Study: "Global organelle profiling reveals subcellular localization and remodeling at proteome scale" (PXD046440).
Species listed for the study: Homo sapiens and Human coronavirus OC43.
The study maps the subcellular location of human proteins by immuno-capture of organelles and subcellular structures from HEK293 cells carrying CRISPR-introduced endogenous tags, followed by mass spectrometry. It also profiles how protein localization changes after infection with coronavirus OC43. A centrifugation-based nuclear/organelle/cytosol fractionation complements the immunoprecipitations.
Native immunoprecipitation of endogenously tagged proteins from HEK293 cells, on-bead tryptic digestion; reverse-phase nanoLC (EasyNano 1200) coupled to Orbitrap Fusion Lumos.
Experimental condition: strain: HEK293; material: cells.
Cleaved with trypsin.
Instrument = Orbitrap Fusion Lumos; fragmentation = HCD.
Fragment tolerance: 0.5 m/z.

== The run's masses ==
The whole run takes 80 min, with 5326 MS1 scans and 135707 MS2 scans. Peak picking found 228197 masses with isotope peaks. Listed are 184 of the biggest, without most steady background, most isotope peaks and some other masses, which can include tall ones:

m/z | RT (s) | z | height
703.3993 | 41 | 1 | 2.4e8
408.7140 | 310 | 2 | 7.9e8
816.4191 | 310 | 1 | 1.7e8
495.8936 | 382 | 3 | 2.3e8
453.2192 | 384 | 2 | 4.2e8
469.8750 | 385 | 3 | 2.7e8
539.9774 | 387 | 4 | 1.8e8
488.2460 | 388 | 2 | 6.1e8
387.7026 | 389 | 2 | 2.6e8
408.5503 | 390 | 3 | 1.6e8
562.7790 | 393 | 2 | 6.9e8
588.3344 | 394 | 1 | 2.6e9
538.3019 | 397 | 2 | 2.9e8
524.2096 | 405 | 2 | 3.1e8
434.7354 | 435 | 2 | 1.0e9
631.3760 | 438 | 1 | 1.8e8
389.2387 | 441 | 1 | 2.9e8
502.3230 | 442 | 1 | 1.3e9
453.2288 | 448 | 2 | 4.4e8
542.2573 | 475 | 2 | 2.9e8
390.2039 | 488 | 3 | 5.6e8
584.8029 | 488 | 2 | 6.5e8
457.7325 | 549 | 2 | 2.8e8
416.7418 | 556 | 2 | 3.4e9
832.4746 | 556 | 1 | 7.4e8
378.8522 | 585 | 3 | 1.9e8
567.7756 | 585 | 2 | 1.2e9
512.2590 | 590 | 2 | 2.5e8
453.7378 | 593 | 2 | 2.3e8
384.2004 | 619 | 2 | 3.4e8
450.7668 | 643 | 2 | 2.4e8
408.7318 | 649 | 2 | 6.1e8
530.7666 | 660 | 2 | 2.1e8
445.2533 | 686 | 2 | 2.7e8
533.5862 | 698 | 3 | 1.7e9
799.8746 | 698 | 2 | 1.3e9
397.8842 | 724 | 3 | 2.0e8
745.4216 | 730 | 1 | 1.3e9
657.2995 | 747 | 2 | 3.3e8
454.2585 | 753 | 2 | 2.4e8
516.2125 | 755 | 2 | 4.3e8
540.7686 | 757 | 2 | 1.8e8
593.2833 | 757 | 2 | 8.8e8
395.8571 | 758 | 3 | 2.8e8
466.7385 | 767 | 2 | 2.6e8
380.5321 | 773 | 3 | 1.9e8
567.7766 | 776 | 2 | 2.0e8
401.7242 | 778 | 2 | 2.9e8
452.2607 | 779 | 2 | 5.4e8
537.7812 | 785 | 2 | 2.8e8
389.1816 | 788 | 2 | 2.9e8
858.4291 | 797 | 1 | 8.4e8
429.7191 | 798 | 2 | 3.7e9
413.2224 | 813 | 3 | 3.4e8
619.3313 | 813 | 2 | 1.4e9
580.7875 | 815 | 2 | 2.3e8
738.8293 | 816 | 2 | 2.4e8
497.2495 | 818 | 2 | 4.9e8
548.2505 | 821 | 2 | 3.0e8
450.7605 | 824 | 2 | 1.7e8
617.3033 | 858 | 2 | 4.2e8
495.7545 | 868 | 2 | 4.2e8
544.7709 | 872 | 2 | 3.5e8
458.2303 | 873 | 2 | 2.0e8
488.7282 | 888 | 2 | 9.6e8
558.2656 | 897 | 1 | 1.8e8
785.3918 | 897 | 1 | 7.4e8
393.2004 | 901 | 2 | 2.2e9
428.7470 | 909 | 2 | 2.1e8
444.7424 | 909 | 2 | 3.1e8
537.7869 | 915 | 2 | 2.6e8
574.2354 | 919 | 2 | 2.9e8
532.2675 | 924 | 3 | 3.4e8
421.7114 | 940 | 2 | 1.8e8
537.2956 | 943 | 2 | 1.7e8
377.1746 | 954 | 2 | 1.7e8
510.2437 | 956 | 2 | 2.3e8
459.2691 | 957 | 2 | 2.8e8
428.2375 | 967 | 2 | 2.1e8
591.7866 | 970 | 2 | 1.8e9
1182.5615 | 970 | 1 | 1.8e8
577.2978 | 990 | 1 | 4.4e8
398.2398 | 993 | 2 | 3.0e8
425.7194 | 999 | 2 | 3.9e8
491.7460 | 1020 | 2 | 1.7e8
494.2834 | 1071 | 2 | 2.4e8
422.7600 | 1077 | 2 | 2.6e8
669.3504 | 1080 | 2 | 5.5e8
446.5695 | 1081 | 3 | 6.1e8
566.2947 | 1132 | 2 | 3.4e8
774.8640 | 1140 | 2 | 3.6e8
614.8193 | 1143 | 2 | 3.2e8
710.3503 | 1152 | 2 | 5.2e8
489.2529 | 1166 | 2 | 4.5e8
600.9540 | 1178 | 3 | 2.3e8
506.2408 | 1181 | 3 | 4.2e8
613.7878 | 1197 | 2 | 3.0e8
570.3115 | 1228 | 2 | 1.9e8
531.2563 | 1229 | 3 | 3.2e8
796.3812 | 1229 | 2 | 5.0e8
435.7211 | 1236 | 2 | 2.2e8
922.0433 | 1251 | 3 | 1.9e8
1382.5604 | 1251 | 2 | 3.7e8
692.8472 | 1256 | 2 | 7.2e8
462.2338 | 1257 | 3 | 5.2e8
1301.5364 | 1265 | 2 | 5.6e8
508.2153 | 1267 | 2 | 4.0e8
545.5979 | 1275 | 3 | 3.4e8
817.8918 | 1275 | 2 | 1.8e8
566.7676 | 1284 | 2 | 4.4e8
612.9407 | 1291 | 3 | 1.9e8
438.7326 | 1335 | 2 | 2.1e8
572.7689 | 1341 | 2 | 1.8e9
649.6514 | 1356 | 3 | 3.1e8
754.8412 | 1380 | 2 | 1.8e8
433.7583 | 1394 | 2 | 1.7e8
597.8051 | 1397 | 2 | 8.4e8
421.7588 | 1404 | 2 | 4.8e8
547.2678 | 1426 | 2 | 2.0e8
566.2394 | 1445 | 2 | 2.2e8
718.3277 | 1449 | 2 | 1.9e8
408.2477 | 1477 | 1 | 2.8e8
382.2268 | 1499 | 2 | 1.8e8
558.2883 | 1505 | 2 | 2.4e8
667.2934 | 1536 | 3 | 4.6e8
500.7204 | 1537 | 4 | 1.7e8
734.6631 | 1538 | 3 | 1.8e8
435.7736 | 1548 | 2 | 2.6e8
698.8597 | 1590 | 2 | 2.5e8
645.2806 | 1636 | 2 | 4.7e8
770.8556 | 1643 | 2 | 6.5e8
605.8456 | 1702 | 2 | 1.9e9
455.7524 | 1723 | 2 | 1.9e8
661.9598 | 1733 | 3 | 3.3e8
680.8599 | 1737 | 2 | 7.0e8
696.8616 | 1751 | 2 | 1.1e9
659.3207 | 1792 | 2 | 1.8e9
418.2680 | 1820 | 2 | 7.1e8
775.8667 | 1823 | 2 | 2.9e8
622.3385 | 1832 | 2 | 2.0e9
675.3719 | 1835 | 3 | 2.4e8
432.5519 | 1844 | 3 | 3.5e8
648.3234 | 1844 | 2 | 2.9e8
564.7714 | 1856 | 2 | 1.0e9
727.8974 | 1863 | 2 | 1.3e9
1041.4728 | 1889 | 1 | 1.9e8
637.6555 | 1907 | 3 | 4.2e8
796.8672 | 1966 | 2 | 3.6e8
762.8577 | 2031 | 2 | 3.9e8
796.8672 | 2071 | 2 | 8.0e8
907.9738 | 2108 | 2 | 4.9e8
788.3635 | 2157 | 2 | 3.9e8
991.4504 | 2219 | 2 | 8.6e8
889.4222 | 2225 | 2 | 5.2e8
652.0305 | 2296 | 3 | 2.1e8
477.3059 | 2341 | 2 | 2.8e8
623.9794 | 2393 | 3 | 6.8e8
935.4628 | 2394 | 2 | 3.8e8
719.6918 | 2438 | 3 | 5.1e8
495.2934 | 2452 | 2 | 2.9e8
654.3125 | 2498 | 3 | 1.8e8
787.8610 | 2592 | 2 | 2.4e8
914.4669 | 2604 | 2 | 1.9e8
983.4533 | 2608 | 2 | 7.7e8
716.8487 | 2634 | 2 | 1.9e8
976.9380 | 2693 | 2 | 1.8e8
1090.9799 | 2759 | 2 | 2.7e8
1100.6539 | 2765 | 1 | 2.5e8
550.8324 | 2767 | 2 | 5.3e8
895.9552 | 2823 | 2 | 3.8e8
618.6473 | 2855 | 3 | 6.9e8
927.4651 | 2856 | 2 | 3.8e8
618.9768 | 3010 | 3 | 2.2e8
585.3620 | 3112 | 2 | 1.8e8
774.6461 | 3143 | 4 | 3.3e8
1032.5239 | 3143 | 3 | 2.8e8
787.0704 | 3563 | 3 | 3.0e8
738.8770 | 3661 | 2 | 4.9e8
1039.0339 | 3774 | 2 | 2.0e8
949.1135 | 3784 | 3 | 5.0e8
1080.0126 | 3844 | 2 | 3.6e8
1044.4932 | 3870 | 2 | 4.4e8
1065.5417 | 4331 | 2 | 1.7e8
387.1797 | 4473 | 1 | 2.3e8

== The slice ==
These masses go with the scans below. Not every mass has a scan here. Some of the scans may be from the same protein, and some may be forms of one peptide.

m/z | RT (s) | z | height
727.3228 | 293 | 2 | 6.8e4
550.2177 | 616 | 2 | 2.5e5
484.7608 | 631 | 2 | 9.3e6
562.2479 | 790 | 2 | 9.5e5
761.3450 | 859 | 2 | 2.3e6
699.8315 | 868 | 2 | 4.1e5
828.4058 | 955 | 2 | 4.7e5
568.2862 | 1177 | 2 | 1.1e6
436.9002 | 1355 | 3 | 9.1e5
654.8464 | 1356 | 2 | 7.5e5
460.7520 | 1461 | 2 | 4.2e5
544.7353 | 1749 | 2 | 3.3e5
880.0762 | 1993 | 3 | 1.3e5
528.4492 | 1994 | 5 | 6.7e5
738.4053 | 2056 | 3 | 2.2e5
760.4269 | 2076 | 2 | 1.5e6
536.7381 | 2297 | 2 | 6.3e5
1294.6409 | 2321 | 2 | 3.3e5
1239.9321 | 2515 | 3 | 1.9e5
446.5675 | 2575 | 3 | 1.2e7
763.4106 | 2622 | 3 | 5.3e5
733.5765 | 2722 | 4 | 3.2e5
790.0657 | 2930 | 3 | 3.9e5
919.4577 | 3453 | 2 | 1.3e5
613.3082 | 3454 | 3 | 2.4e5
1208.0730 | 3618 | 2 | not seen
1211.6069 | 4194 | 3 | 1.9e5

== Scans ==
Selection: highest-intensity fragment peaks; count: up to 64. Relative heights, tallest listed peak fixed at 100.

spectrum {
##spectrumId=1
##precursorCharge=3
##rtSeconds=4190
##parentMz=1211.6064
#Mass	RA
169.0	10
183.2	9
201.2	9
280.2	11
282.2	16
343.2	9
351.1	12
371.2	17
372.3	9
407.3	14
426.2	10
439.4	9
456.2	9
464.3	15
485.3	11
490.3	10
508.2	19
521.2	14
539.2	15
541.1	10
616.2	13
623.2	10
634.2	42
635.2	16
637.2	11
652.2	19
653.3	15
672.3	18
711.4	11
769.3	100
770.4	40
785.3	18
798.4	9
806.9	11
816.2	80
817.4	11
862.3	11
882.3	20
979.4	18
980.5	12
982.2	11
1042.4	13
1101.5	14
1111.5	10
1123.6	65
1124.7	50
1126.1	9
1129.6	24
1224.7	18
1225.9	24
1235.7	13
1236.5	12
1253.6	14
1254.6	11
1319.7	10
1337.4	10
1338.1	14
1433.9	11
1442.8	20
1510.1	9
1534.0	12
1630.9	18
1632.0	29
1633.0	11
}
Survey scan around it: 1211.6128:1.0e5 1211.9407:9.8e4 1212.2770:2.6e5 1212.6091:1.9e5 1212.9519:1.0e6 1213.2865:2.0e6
Best candidate: TSSLPAIPNPFPELC[Carbamidomethyl]GPGS[Phospho]PPVLTPGSLPPSQAAAK (75%); something else (25%)
Source protein: Growth factor receptor-bound protein 10 (GRB10, Q13322), if the peptide is right
Marked peaks:
m/z 769.3: y8
m/z 816.2: y17++
m/z 1123.6: y12
m/z 1124.7: y12 isotope
m/z 770.4: y8 isotope
m/z 882.3: y9
m/z 672.3: y7
m/z 1630.9: y17
m/z 1224.7: y13
m/z 371.2: b4-H2O
m/z 539.2: b6-H2O
m/z 1534.0: y16
m/z 1433.9: y28++
m/z 485.3: y10++
m/z 343.2: y4-NH3

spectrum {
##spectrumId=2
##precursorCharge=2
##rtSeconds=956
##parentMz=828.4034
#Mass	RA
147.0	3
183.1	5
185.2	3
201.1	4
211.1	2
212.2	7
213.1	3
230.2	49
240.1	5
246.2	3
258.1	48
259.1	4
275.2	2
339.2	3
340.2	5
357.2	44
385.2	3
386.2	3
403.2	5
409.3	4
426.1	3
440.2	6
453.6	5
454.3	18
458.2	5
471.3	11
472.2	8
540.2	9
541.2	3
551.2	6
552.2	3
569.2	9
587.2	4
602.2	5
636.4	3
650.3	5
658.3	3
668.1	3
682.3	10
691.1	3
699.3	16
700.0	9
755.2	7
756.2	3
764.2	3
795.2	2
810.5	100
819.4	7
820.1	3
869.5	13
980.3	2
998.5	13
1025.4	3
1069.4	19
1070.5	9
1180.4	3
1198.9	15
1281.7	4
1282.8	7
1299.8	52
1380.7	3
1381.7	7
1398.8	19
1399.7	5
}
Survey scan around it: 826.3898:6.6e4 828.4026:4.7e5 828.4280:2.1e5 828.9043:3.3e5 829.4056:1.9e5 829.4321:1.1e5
Best candidate: [Carbamidomethyl]-SLVTEAENSQHQQK (70%); something else (30%)
Source protein: Protein 4.1 (EPB41, P11171), if the peptide is right
Marked peaks:
m/z 1299.8: y11
m/z 230.2: a2
m/z 258.1: b2
m/z 357.2: b3
m/z 1398.8: y12
m/z 1069.4: y9
m/z 1198.9: y10
m/z 998.5: y8
m/z 869.5: y7
m/z 682.3: b12-H2O++
m/z 700.0: y12++
m/z 1070.5: y9 isotope
m/z 569.2: b5-H2O
m/z 540.2: y4
m/z 819.4: precursor-H2O++
m/z 440.2: b4-H2O
m/z 458.2: b4
m/z 240.1: b2-H2O
m/z 403.2: y3
m/z 1399.7: y12 isotope
m/z 1281.7: y11-H2O
m/z 587.2: b5
m/z 386.2: y3-NH3
m/z 147.0: y1
m/z 339.2: b3-H2O
m/z 541.2: y4 isotope
m/z 1380.7: y12-H2O
m/z 658.3: b6
m/z 385.2: y3-H2O
m/z 275.2: y2
m/z 980.3: y8-H2O

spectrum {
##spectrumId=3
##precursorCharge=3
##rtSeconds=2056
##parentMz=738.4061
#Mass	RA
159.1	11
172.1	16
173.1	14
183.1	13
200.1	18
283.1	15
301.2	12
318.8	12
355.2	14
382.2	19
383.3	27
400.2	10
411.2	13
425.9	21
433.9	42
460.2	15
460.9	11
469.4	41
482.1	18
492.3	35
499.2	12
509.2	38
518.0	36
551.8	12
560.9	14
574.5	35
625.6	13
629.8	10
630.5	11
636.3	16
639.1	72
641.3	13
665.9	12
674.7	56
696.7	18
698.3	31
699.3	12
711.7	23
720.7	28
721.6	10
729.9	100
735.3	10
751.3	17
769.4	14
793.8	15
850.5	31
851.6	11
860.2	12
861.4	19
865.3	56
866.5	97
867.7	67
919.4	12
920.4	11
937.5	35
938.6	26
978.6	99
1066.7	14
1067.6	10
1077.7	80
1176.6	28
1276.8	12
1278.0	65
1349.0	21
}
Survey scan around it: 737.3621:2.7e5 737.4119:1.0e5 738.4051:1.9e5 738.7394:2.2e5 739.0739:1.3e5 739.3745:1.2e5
Best candidate: QRLTHVDSPLEAPAGPLGQVK (99%)
Source protein: Extended synaptotagmin-1 (ESYT1, Q9BSJ8)
Marked peaks:
m/z 866.5: y9
m/z 639.1: y13++ or b11++
m/z 674.7: b12++
m/z 433.9: y9++
m/z 469.4: y10++ or b8++
m/z 518.0: b9++
m/z 574.5: b10++
m/z 937.5: y10 or b8
m/z 850.5: b7
m/z 698.3: y7
m/z 383.3: b10+++
m/z 425.9: b7++
m/z 200.1: b3++
m/z 482.1: b4-NH3 or b13+++
m/z 751.3: y8-H2O
m/z 636.3: b5
m/z 769.4: y8
m/z 1066.7: y11
m/z 641.3: y6
m/z 1276.8: y13 or b11
m/z 919.4: b8-H2O
m/z 699.3: y7 isotope
m/z 318.8: b5++
m/z 499.2: b4
m/z 851.6: b7 isotope
m/z 735.3: b6
m/z 629.8: b11-H2O++ or y13-H2O++
m/z 1067.6: y11 isotope

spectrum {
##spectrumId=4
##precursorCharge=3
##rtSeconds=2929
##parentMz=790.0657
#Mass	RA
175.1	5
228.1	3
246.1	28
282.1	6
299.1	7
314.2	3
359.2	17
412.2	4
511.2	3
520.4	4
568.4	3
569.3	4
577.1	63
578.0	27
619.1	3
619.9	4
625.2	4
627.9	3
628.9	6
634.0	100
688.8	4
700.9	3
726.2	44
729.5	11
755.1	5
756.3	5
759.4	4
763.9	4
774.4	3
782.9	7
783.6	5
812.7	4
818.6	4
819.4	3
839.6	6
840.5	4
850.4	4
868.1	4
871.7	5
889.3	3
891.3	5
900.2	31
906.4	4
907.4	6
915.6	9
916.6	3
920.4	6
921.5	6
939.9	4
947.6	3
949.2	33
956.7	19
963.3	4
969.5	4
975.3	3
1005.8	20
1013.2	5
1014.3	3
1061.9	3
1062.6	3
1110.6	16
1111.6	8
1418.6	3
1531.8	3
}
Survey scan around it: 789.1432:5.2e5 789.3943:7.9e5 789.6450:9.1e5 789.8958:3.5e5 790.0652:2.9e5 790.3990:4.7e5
Best candidate: MNILGSQS[Phospho]PLHPSTLSTVIHR (95%)
Source protein: Growth factor receptor-bound protein 10 (GRB10, Q13322)
Marked peaks:
m/z 949.2: y17++
m/z 900.2: y17-H3PO4++
m/z 246.1: b2
m/z 1005.8: y18++
m/z 956.7: y18-H3PO4++
m/z 359.2: b3
m/z 1110.6: y10
m/z 729.5: y13++
m/z 1111.6: y10 isotope
m/z 920.4: y16++
m/z 1013.2: y19-H3PO4++
m/z 175.1: y1
m/z 511.2: b5-H2O
m/z 228.1: b2-H2O

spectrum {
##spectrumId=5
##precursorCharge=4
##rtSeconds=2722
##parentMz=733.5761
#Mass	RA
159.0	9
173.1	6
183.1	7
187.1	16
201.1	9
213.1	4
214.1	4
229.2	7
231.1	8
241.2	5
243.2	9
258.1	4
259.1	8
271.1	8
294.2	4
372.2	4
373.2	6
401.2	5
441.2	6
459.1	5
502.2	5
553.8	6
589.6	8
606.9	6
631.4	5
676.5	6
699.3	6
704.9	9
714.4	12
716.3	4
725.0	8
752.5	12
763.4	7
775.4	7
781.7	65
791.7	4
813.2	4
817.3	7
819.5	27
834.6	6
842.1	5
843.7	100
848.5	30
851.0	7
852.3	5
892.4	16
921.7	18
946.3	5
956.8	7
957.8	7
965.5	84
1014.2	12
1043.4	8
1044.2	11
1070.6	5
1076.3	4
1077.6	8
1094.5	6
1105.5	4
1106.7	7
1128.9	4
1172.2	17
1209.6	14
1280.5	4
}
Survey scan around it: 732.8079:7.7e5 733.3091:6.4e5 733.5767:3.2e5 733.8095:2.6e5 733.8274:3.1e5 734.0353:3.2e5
Best candidate: EEMSLSDLNSQDRVDHEEWEMVPR (99%)
Source protein: Starch-binding domain-containing protein 1 (STBD1, O95210)
Marked peaks:
m/z 781.7: y19+++
m/z 848.5: y21+++ or b21-H2O+++
m/z 819.5: y20+++
m/z 1014.2: y16++
m/z 752.5: y18+++
m/z 159.0: immonium W
m/z 259.1: b2
m/z 231.1: a2
m/z 817.3: y6
m/z 606.9: y9++
m/z 631.4: y5
m/z 241.2: b2-H2O
m/z 946.3: y7
m/z 1070.6: y17++
m/z 502.2: y4
m/z 459.1: b4-H2O
m/z 372.2: b3-H2O

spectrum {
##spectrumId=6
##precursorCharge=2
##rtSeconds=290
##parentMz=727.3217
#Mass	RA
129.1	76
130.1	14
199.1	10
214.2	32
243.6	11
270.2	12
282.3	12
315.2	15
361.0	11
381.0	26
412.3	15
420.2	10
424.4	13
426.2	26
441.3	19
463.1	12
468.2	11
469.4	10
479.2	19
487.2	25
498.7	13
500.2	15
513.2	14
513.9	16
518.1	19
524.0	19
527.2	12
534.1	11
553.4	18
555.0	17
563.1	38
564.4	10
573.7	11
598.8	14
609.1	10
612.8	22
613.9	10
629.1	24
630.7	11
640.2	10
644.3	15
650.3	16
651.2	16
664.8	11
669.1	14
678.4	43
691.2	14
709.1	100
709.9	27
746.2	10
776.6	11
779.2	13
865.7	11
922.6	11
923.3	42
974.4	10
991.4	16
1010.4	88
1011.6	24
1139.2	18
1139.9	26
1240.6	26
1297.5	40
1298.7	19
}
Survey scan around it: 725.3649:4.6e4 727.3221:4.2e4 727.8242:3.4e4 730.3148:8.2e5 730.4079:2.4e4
Best candidate: GVGTESGSESGSSNAK (99%)
Source protein: Small ribosomal subunit protein bS1m (MRPS28, Q9Y2Q9)
Marked peaks:
m/z 1010.4: y11
m/z 129.1: a2
m/z 923.3: y10
m/z 1297.5: y14
m/z 563.1: y6
m/z 214.2: b3
m/z 426.2: b5-H2O
m/z 1240.6: y13
m/z 1139.2: y12
m/z 650.3: y7
m/z 315.2: b4
m/z 513.2: b6-H2O
m/z 779.2: y8

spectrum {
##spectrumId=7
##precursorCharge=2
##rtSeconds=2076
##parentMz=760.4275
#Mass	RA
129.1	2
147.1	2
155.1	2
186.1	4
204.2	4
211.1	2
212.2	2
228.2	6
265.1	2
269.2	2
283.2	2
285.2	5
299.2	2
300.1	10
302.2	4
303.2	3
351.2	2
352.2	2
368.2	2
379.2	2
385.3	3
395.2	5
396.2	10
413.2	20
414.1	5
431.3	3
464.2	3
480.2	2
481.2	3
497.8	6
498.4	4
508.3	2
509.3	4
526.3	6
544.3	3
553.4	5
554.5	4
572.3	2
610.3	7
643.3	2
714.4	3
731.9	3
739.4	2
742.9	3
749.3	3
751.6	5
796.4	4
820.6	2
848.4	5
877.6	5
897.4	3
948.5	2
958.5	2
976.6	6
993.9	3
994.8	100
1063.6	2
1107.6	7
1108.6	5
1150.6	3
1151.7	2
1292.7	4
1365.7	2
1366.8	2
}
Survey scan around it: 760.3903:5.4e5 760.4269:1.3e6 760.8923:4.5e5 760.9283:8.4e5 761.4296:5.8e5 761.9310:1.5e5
Best candidate: INGQIPTGEGPPLVK (99%)
Source protein: Protein 4.1 (EPB41, P11171)
Marked peaks:
m/z 994.8: y10
m/z 413.2: b4
m/z 396.2: b4-NH3
m/z 610.3: y6
m/z 1107.6: y11
m/z 526.3: b5
m/z 976.6: y10-H2O
m/z 497.8: y10++
m/z 285.2: b3
m/z 553.4: y5
m/z 1108.6: y11 isotope
m/z 414.1: b4 isotope
m/z 751.6: precursor-H2O++
m/z 395.2: b4-H2O
m/z 509.3: b5-NH3
m/z 796.4: y8
m/z 1292.7: y13
m/z 385.3: a4
m/z 897.4: y9
m/z 508.3: b5-H2O
m/z 147.1: y1
m/z 129.1: y1-H2O
m/z 211.1: b2-NH3

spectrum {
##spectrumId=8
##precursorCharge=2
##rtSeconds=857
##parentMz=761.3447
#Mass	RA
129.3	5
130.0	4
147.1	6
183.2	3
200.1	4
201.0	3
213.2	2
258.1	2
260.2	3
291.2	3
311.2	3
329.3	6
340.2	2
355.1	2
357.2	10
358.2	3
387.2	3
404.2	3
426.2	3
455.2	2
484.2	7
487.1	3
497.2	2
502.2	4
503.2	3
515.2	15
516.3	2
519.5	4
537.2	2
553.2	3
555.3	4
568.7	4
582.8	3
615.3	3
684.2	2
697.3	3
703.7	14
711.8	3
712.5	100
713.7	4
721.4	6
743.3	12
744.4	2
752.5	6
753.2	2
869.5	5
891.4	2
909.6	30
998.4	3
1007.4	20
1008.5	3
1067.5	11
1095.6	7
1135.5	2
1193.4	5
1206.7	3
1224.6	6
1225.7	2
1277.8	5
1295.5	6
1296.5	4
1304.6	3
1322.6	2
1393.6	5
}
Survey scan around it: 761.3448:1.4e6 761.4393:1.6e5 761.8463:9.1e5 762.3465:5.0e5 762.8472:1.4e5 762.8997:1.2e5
Best candidate: unknown

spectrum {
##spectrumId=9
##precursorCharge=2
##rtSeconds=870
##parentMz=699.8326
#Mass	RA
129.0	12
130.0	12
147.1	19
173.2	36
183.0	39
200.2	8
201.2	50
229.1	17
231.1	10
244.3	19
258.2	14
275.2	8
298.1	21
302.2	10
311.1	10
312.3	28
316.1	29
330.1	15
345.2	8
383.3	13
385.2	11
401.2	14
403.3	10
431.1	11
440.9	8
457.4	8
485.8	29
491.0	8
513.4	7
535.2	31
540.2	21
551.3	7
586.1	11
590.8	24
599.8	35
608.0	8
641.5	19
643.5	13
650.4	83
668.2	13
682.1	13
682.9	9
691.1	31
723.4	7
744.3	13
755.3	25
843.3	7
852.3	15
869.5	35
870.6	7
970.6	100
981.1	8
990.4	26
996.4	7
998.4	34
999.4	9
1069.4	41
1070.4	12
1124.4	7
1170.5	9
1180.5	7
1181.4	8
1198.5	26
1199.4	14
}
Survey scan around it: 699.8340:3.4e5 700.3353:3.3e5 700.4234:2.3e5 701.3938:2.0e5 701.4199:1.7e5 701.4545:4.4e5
Best candidate: VTEAENSQHQQK (99%)
Source protein: Protein 4.1 (EPB41, P11171)
Marked peaks:
m/z 650.4: y11++
m/z 201.2: b2
m/z 1069.4: y9
m/z 183.0: b2-H2O
m/z 173.2: a2
m/z 599.8: y10++
m/z 869.5: y7
m/z 998.4: y8
m/z 691.1: precursor-H2O++
m/z 535.2: y9++
m/z 312.3: b3-H2O
m/z 1198.5: y10
m/z 755.3: y6
m/z 590.8: y10-H2O++
m/z 540.2: y4
m/z 147.1: y1
m/z 330.1: b3
m/z 401.2: b4
m/z 1199.4: y10 isotope
m/z 258.2: y2-NH3
m/z 383.3: b4-H2O
m/z 668.2: y5
m/z 1070.4: y9 isotope
m/z 385.2: y3-H2O
m/z 403.3: y3
m/z 302.2: a3
m/z 999.4: y8 isotope
m/z 275.2: y2
m/z 1180.5: y10-H2O
m/z 996.4: b9
m/z 870.6: y7 isotope
m/z 1124.4: b10

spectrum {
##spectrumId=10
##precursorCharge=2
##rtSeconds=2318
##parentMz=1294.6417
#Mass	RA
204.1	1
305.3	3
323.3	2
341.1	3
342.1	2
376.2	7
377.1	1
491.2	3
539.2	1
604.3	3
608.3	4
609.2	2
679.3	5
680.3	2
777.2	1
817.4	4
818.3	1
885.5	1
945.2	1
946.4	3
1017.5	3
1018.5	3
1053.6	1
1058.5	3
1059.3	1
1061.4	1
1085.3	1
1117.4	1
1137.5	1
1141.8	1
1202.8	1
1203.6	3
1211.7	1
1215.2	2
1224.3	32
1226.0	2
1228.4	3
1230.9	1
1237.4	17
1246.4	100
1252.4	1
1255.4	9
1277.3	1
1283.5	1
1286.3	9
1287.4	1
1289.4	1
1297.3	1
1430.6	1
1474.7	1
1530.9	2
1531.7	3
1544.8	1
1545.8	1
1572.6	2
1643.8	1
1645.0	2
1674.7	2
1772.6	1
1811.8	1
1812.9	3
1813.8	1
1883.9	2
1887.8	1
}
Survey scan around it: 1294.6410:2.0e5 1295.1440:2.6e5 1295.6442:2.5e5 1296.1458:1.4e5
Best candidate: SPRPTS[Phospho]APAITQGQVAEGGVLDASAK (55%); S[Phospho]PRPTSAPAITQGQVAEGGVLDASAK (35%)
Source protein: Protein 4.1 (EPB41, P11171)
Marked peaks (top candidate):
m/z 376.2: y4
m/z 679.3: b7-H3PO4
m/z 817.4: y9
m/z 608.3: b6-H3PO4
m/z 341.1: b3
m/z 1017.5: y11
m/z 491.2: y5
m/z 305.3: y3
m/z 946.4: y10
m/z 604.3: y6
m/z 1058.5: b10
m/z 609.2: b6-H3PO4 isotope
m/z 680.3: b7-H3PO4 isotope
m/z 377.1: y4 isotope
m/z 1545.8: b16-H3PO4 isotope
m/z 1544.8: b16-H3PO4
m/z 818.3: y9 isotope
m/z 1059.3: b10 isotope

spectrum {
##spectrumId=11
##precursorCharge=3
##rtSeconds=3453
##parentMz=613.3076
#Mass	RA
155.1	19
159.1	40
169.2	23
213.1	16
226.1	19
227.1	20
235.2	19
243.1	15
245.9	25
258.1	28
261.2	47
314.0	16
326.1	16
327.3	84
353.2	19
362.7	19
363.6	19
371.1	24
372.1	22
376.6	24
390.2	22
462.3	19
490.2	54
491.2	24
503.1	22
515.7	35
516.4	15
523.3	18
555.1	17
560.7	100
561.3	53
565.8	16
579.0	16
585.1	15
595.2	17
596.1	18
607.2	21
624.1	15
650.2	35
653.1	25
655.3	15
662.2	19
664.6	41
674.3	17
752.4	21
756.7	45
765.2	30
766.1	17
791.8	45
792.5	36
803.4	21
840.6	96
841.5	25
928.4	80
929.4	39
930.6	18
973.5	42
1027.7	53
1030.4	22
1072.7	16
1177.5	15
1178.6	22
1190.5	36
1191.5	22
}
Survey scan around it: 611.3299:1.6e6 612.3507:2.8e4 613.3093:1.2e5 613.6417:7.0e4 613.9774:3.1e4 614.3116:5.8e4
Best candidate: ASPALAHYVYDFLENK (99%)
Source protein: Sorting nexin-13 (SNX13, Q9Y5W8)
Marked peaks:
m/z 560.7: y14+++
m/z 840.6: y14++
m/z 327.3: b4
m/z 928.4: y7
m/z 1027.7: y8
m/z 261.2: y2
m/z 791.8: y13++
m/z 756.7: y12++
m/z 664.6: y10++
m/z 159.1: b2
m/z 929.4: y7 isotope
m/z 1190.5: y9
m/z 650.2: y5
m/z 765.2: y6
m/z 390.2: y3
m/z 503.1: y4
m/z 1191.5: y9 isotope
m/z 596.1: y9++
m/z 766.1: y6 isotope

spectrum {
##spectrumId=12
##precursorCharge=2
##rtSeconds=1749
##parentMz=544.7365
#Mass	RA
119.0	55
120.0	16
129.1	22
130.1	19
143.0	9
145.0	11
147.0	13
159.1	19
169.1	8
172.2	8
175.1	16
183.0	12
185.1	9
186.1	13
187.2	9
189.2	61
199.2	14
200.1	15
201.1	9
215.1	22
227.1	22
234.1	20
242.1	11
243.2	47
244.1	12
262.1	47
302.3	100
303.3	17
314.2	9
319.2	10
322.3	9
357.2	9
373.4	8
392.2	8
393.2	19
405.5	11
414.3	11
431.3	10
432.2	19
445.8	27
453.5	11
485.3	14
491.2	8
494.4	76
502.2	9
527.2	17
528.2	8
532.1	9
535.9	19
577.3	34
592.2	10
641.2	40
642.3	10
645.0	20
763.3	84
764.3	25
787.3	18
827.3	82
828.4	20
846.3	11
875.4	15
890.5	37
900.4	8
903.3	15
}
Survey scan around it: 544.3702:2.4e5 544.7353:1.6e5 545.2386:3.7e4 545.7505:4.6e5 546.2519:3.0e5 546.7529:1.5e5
Best candidate: TC[Carbamidomethyl]WM[Oxidation]TAFR (99%)
Source protein: Growth factor receptor-bound protein 10 (GRB10, Q13322)
Marked peaks:
m/z 827.3: y6
m/z 494.4: y7++ or y4
m/z 262.1: b2
m/z 641.2: y5
m/z 828.4: y6 isotope
m/z 159.1: immonium W
m/z 535.9: precursor-H2O++
m/z 393.2: y3
m/z 175.1: y1
m/z 414.3: y6++
m/z 642.3: y5 isotope
m/z 322.3: y2

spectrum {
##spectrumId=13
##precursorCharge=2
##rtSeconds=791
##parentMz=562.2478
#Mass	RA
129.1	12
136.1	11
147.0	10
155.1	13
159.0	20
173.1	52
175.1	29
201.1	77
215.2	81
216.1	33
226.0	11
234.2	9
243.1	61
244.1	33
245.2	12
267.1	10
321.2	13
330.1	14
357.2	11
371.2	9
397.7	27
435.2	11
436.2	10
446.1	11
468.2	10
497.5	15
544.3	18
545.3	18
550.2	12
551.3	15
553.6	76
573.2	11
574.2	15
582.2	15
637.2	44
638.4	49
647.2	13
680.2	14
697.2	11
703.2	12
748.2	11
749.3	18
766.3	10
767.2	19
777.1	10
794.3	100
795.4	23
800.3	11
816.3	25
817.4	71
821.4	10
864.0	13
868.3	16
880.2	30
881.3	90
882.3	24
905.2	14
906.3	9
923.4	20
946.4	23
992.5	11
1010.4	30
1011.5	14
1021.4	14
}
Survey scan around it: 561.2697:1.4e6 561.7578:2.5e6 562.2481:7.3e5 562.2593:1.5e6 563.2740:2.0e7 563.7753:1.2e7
Best candidate: AEEPDNFSSK (99%)
Source protein: Neugrin (NGRN, Q9NPE2)
Marked peaks:
m/z 794.3: y7
m/z 201.1: b2
m/z 553.6: precursor-H2O++
m/z 173.1: a2
m/z 397.7: y7++
m/z 795.4: y7 isotope
m/z 923.4: y8
m/z 582.2: y5
m/z 330.1: b3
m/z 321.2: y3
m/z 129.1: y1-H2O
m/z 697.2: y6
m/z 468.2: y4
m/z 147.0: y1
m/z 234.2: y2

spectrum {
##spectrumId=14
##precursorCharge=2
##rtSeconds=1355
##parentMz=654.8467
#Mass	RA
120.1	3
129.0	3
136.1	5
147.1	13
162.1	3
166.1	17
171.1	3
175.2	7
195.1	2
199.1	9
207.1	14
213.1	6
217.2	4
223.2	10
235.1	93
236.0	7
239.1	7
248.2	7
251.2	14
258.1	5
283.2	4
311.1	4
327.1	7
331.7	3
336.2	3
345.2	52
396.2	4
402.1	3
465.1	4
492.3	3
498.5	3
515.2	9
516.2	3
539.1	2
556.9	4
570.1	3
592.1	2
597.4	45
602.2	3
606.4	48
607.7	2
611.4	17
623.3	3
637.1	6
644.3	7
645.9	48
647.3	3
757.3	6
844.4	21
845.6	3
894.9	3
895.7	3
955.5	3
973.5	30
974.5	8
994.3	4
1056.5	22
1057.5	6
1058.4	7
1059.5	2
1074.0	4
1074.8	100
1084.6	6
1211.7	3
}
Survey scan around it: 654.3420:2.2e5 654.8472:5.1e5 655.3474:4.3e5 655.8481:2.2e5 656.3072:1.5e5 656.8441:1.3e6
Best candidate: PHTESLELQVR (99%)
Source protein: Extended synaptotagmin-1 (ESYT1, Q9BSJ8)
Marked peaks:
m/z 1074.8: y9
m/z 235.1: b2
m/z 645.9: precursor-H2O++
m/z 606.4: y10++
m/z 597.4: y10-H2O++
m/z 973.5: y8
m/z 1056.5: y9-H2O
m/z 844.4: y7
m/z 207.1: a2
m/z 515.2: y4
m/z 974.5: y8 isotope
m/z 175.2: y1
m/z 644.3: y5
m/z 757.3: y6
m/z 217.2: b2-H2O
m/z 465.1: b4
m/z 1211.7: y10
m/z 402.1: y3
m/z 516.2: y4 isotope
m/z 647.3: b6-H2O
m/z 955.5: y8-H2O
m/z 336.2: b3
m/z 845.6: y7 isotope

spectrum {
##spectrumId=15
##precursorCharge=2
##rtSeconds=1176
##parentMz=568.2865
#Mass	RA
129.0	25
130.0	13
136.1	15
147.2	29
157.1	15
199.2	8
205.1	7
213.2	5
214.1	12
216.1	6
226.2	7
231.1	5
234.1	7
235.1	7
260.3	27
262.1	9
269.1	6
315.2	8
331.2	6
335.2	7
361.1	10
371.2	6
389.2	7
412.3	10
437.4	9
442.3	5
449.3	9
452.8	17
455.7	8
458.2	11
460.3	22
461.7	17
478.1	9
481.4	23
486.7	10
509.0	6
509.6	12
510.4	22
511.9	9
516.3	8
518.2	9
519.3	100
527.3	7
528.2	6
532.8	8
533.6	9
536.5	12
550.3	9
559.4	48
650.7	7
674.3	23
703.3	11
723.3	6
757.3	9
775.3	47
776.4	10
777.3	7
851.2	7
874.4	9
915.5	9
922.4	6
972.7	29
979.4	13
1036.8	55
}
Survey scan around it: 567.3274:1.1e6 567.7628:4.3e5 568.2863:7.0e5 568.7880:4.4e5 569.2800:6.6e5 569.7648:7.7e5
Best candidate: VGGM[Oxidation]TDVAEIK (99%)
Source protein: Lon protease homolog, mitochondrial (LONP1, P36776)
Marked peaks:
m/z 1036.8: y10
m/z 775.3: y7
m/z 147.2: y1
m/z 260.3: y2
m/z 129.0: a2 or y1-H2O
m/z 674.3: y6
m/z 460.3: y4
m/z 461.7: y8++
m/z 157.1: b2
m/z 979.4: y9
m/z 214.1: b3
m/z 776.4: y7 isotope
m/z 361.1: b4
m/z 389.2: y3
m/z 371.2: y3-H2O
m/z 922.4: y8
m/z 442.3: y4-H2O

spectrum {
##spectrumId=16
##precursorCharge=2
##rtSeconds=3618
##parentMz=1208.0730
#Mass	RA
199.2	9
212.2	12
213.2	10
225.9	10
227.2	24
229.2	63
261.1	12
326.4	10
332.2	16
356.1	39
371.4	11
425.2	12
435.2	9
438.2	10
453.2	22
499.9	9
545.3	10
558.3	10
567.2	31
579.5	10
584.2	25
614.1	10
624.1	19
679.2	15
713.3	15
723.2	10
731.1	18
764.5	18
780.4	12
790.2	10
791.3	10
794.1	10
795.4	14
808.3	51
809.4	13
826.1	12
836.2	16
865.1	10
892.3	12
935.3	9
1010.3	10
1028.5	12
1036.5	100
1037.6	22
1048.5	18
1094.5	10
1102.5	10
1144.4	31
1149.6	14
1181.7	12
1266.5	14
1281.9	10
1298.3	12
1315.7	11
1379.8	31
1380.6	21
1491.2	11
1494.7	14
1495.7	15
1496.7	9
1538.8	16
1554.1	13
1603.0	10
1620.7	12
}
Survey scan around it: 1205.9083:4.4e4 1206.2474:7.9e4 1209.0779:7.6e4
Best candidate: M[Oxidation]LAPDPDPNGELLPGSPNPEEPI (90%)
Source protein: Monocarboxylate transporter 8 (SLC16A2, P36021)
Marked peaks:
m/z 1036.5: y10
m/z 229.2: y2
m/z 1379.8: b13
m/z 584.2: y5
m/z 1037.6: y10 isotope
m/z 1380.6: b13 isotope
m/z 332.2: b3
m/z 795.4: y7
m/z 1266.5: b12
m/z 1149.6: y11
m/z 212.2: y2-NH3
m/z 261.1: b2
m/z 1620.7: b16

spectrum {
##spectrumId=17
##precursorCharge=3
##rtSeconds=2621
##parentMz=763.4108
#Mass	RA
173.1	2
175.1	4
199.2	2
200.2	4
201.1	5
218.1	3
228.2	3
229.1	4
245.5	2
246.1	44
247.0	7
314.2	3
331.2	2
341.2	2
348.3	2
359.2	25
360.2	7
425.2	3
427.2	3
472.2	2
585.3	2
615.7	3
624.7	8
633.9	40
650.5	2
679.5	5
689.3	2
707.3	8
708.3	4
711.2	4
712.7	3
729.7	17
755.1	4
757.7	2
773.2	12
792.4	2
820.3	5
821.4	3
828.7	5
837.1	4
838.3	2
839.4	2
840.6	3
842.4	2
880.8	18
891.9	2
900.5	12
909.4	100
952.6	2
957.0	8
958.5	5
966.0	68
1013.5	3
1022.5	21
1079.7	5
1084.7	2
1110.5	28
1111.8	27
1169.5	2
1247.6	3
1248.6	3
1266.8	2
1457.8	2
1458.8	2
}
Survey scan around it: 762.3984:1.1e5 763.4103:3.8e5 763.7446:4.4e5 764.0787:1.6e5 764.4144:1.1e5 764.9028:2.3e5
Relative to scan 4, the neutral mass is about 79.96 Da lighter. Recurring here: that scan's b2, b3, y1, y10 and y13++. Moved by the same mass, divided by the ion's charge: that scan's y16++ to 880.8, y17++ to 909.4.
Best candidate: MNILGSQSPLHPSTLSTVIHR (99%)
Source protein: Growth factor receptor-bound protein 10 (GRB10, Q13322)
Marked peaks:
m/z 909.4: y17++
m/z 246.1: b2
m/z 1110.5: y10
m/z 359.2: b3
m/z 1022.5: y19++
m/z 880.8: y16++
m/z 729.7: y13++
m/z 773.2: y14++
m/z 624.7: y11++
m/z 360.2: b3 isotope
m/z 229.1: b2-NH3
m/z 837.1: y15++
m/z 175.1: y1
m/z 228.2: b2-H2O
m/z 218.1: a2
m/z 1247.6: y11
m/z 425.2: y3
m/z 341.2: b3-H2O
m/z 331.2: a3
m/z 1457.8: y13
m/z 472.2: b4

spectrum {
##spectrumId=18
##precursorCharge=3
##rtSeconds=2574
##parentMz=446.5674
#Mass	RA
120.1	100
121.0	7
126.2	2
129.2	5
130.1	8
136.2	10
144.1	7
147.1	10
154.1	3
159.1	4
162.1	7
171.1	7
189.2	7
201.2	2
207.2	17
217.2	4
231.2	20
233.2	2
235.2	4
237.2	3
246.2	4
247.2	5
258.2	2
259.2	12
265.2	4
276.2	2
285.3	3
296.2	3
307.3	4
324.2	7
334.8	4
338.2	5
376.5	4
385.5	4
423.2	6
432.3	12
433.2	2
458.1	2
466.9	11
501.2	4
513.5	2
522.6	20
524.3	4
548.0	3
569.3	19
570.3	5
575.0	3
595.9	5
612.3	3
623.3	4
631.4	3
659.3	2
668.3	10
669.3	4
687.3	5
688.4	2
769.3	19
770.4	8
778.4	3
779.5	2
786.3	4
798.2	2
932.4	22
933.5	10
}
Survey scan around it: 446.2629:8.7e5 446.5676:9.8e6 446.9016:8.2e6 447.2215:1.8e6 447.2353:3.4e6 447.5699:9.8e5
Best candidate: KNYAKYEFFK (45%); something else (55%)
Source protein: Growth factor receptor-bound protein 10 (GRB10, Q13322) (or a close relative), if the peptide is right
Marked peaks:
m/z 120.1: immonium F
m/z 932.4: y7
m/z 522.6: b8++
m/z 466.9: y7++
m/z 136.2: immonium Y
m/z 147.1: y1
m/z 933.5: y7 isotope
m/z 130.1: y1-NH3

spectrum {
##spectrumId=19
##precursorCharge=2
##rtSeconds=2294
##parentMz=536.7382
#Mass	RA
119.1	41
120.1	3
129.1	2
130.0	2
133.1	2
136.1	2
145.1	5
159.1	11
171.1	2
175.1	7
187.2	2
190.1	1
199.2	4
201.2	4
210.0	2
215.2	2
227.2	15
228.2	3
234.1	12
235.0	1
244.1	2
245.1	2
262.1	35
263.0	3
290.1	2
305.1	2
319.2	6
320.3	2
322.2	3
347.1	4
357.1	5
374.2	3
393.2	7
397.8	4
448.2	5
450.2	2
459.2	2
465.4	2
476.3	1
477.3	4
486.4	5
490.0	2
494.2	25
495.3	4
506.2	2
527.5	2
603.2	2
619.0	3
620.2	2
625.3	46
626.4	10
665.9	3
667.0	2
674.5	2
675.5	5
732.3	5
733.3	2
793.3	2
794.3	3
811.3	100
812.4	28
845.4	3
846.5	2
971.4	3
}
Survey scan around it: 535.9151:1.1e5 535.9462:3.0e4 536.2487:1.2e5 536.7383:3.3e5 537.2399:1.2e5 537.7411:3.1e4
Relative to scan 12, this peptide measures about 16.00 Da lighter. The peaks in common include that scan's b2, y1, y2 and y3. Moved by the same mass: that scan's y5 to 625.3, y6 to 811.3.
Best candidate: TC[Carbamidomethyl]WMTAFR (99%)
Source protein: Growth factor receptor-bound protein 10 (GRB10, Q13322)
Marked peaks:
m/z 811.3: y6
m/z 625.3: y5
m/z 262.1: b2
m/z 812.4: y6 isotope
m/z 494.2: y4
m/z 234.1: a2
m/z 159.1: immonium W
m/z 626.4: y5 isotope
m/z 393.2: y3
m/z 175.1: y1
m/z 486.4: y7++
m/z 448.2: b3
m/z 495.3: y4 isotope
m/z 971.4: y7
m/z 322.2: y2
m/z 794.3: y6-NH3

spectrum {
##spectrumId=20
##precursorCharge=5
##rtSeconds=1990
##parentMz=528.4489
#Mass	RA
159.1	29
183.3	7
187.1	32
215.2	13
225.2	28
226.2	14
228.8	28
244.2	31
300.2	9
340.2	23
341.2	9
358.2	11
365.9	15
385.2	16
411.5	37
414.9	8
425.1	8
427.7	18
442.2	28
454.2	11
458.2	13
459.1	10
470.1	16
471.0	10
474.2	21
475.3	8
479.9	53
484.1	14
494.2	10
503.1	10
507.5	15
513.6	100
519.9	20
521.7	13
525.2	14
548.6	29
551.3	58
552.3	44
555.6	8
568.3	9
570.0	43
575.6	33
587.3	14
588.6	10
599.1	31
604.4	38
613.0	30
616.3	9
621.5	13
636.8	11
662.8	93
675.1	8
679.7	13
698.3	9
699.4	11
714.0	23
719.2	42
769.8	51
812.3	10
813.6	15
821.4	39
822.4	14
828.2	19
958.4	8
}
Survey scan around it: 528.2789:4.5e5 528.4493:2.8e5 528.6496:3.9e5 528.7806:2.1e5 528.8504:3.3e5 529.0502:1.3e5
Best candidate: SHC[Carbamidomethyl]VDDNSWTLVEHHPHLGLER (99%)
Source protein: Growth factor receptor-bound protein 10 (GRB10, Q13322)
Marked peaks:
m/z 513.6: y13+++
m/z 662.8: y11++
m/z 551.3: b9++
m/z 479.9: y12+++ or y8++
m/z 769.8: y13++
m/z 719.2: y12++ or y18+++
m/z 821.4: y7
m/z 604.4: y15+++
m/z 575.6: y14+++
m/z 599.1: b5
m/z 613.0: y10++
m/z 159.1: immonium W
m/z 225.2: b2
m/z 474.2: y4
m/z 828.2: b7
m/z 385.2: b3
m/z 822.4: y7 isotope
m/z 484.1: b4
m/z 587.3: y5
m/z 458.2: b8++
m/z 300.2: b5++
m/z 958.4: y8
m/z 475.3: y4 isotope
m/z 414.9: b7++

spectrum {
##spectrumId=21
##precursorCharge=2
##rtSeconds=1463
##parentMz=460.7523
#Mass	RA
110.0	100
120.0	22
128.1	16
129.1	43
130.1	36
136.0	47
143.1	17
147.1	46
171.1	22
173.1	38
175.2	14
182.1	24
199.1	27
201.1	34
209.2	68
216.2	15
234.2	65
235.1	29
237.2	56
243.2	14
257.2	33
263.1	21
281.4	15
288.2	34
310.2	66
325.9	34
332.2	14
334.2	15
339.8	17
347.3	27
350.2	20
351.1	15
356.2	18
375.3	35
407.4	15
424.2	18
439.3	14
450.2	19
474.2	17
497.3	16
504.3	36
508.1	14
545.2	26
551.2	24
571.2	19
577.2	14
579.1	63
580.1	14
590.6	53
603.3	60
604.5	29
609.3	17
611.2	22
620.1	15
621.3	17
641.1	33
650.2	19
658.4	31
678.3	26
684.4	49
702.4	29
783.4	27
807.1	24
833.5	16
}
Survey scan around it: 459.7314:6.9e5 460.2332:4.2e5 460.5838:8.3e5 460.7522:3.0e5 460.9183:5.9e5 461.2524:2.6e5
Best candidate: not identified

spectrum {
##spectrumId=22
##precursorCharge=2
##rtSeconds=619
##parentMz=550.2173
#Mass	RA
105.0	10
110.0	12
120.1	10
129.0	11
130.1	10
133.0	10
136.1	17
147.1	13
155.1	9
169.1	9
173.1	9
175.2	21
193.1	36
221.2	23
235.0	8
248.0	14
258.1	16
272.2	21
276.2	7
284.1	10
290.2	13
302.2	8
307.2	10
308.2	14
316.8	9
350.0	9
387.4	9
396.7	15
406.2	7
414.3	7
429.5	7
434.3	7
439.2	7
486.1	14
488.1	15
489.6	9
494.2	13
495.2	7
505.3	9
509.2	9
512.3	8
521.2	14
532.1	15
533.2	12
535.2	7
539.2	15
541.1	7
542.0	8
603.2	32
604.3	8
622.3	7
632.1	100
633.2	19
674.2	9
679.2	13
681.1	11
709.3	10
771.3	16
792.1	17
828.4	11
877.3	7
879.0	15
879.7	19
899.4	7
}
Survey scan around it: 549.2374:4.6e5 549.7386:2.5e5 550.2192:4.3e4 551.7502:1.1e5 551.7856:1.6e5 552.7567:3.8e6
Best candidate: GYSC[Carbamidomethyl]PEC[Carbamidomethyl]AR (99%)
Source protein: Zinc finger protein 580 (ZNF580, Q9UK33)
Marked peaks:
m/z 632.1: y5
m/z 193.1: a2
m/z 221.2: b2
m/z 175.2: y1
m/z 633.2: y5 isotope
m/z 136.1: immonium Y
m/z 396.7: y6++
m/z 308.2: b3
m/z 290.2: b3-H2O
m/z 316.8: y5++
m/z 535.2: y4
m/z 406.2: y3

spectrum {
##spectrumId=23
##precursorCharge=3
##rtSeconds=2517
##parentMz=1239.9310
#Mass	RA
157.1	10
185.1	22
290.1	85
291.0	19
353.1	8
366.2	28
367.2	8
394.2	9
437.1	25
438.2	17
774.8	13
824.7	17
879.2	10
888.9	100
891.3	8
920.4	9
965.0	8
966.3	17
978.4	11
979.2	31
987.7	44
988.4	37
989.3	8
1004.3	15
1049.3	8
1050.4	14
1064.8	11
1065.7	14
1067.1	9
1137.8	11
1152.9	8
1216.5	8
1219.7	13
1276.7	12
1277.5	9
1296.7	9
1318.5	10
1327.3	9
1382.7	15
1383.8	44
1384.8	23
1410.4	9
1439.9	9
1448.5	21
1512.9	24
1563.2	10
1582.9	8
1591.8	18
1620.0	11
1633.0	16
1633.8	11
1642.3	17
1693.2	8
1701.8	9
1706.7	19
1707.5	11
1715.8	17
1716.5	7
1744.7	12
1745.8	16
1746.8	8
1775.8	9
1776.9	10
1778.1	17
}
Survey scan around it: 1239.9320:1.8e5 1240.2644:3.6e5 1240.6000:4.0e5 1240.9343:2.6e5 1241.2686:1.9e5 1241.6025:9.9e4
Best candidate: VEHPNGTGVLGPHSPPAQPTPGPPDNTLQETGTFPSS (90%)
Source protein: tRNA (uracil-5-)-methyltransferase homolog A (TRMT2A, Q8IZ69)
Marked peaks:
m/z 888.9: b18++
m/z 290.1: y3
m/z 987.7: b20++
m/z 366.2: b3
m/z 437.1: y4
m/z 824.7: b17++
m/z 1745.8: y35++
m/z 1382.7: b14
m/z 774.8: b24+++
m/z 1744.7: y17
m/z 1064.8: b22++
m/z 1776.9: b18 isotope
m/z 1775.8: b18
m/z 367.2: b3 isotope
m/z 891.3: b9

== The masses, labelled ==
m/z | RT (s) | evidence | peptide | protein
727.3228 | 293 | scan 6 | GVGTESGSESGSSNAK | MRPS28
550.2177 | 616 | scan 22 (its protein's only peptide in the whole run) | GYSC[Carbamidomethyl]PEC[Carbamidomethyl]AR | ZNF580 (rests on one peptide)
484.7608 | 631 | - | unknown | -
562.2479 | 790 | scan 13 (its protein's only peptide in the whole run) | AEEPDNFSSK | NGRN (rests on one peptide)
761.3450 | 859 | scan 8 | unknown | -
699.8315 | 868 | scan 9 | VTEAENSQHQQK | EPB41
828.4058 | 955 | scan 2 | [Carbamidomethyl]-SLVTEAENSQHQQK (uncertain) | EPB41, if the peptide is right
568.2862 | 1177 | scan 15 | VGGM[Oxidation]TDVAEIK | LONP1
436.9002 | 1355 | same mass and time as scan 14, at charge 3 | PHTESLELQVR | ESYT1
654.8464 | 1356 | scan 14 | PHTESLELQVR | ESYT1
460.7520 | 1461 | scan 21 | unknown | -
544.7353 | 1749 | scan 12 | TC[Carbamidomethyl]WM[Oxidation]TAFR | GRB10
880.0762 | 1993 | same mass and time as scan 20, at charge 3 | SHC[Carbamidomethyl]VDDNSWTLVEHHPHLGLER | GRB10
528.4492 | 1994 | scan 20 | SHC[Carbamidomethyl]VDDNSWTLVEHHPHLGLER | GRB10
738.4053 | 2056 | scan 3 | QRLTHVDSPLEAPAGPLGQVK | ESYT1
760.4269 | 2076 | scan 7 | INGQIPTGEGPPLVK | EPB41
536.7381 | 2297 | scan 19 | TC[Carbamidomethyl]WMTAFR | GRB10
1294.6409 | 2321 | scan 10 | SPRPTS[Phospho]APAITQGQVAEGGVLDASAK (site uncertain) | EPB41
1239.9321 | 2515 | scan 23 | VEHPNGTGVLGPHSPPAQPTPGPPDNTLQETGTFPSS | TRMT2A
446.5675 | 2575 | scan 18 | KNYAKYEFFK (only a guess) | GRB10 (or a close relative), if the peptide is right
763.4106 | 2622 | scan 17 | MNILGSQSPLHPSTLSTVIHR | GRB10
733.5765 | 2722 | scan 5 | EEMSLSDLNSQDRVDHEEWEMVPR | STBD1
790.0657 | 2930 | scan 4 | MNILGSQS[Phospho]PLHPSTLSTVIHR | GRB10
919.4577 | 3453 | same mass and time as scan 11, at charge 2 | ASPALAHYVYDFLENK | SNX13
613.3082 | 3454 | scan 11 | ASPALAHYVYDFLENK | SNX13
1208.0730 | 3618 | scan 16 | M[Oxidation]LAPDPDPNGELLPGSPNPEEPI | SLC16A2
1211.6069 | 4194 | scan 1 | TSSLPAIPNPFPELC[Carbamidomethyl]GPGS[Phospho]PPVLTPGSLPPSQAAAK (uncertain) | GRB10, if the peptide is right

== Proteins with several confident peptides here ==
- Scans 3 and 14: 2 peptides of Extended synaptotagmin-1 (ESYT1, Q9BSJ8). These scans cover residues 856-866 and 956-976 of its 1104 residues.
- Scans 4, 12, 17, 19 and 20: 3 peptides of Growth factor receptor-bound protein 10 (GRB10, Q13322). These scans cover residues 201-222, 388-395 and 469-489 of its 594 residues. Scans 1 and 18 may belong here too.
- Scans 7, 9 and 10: 3 peptides of Protein 4.1 (EPB41, P11171). These scans cover residues 8-19, 555-580 and 719-733 of its 864 residues. Scan 2 may belong here too.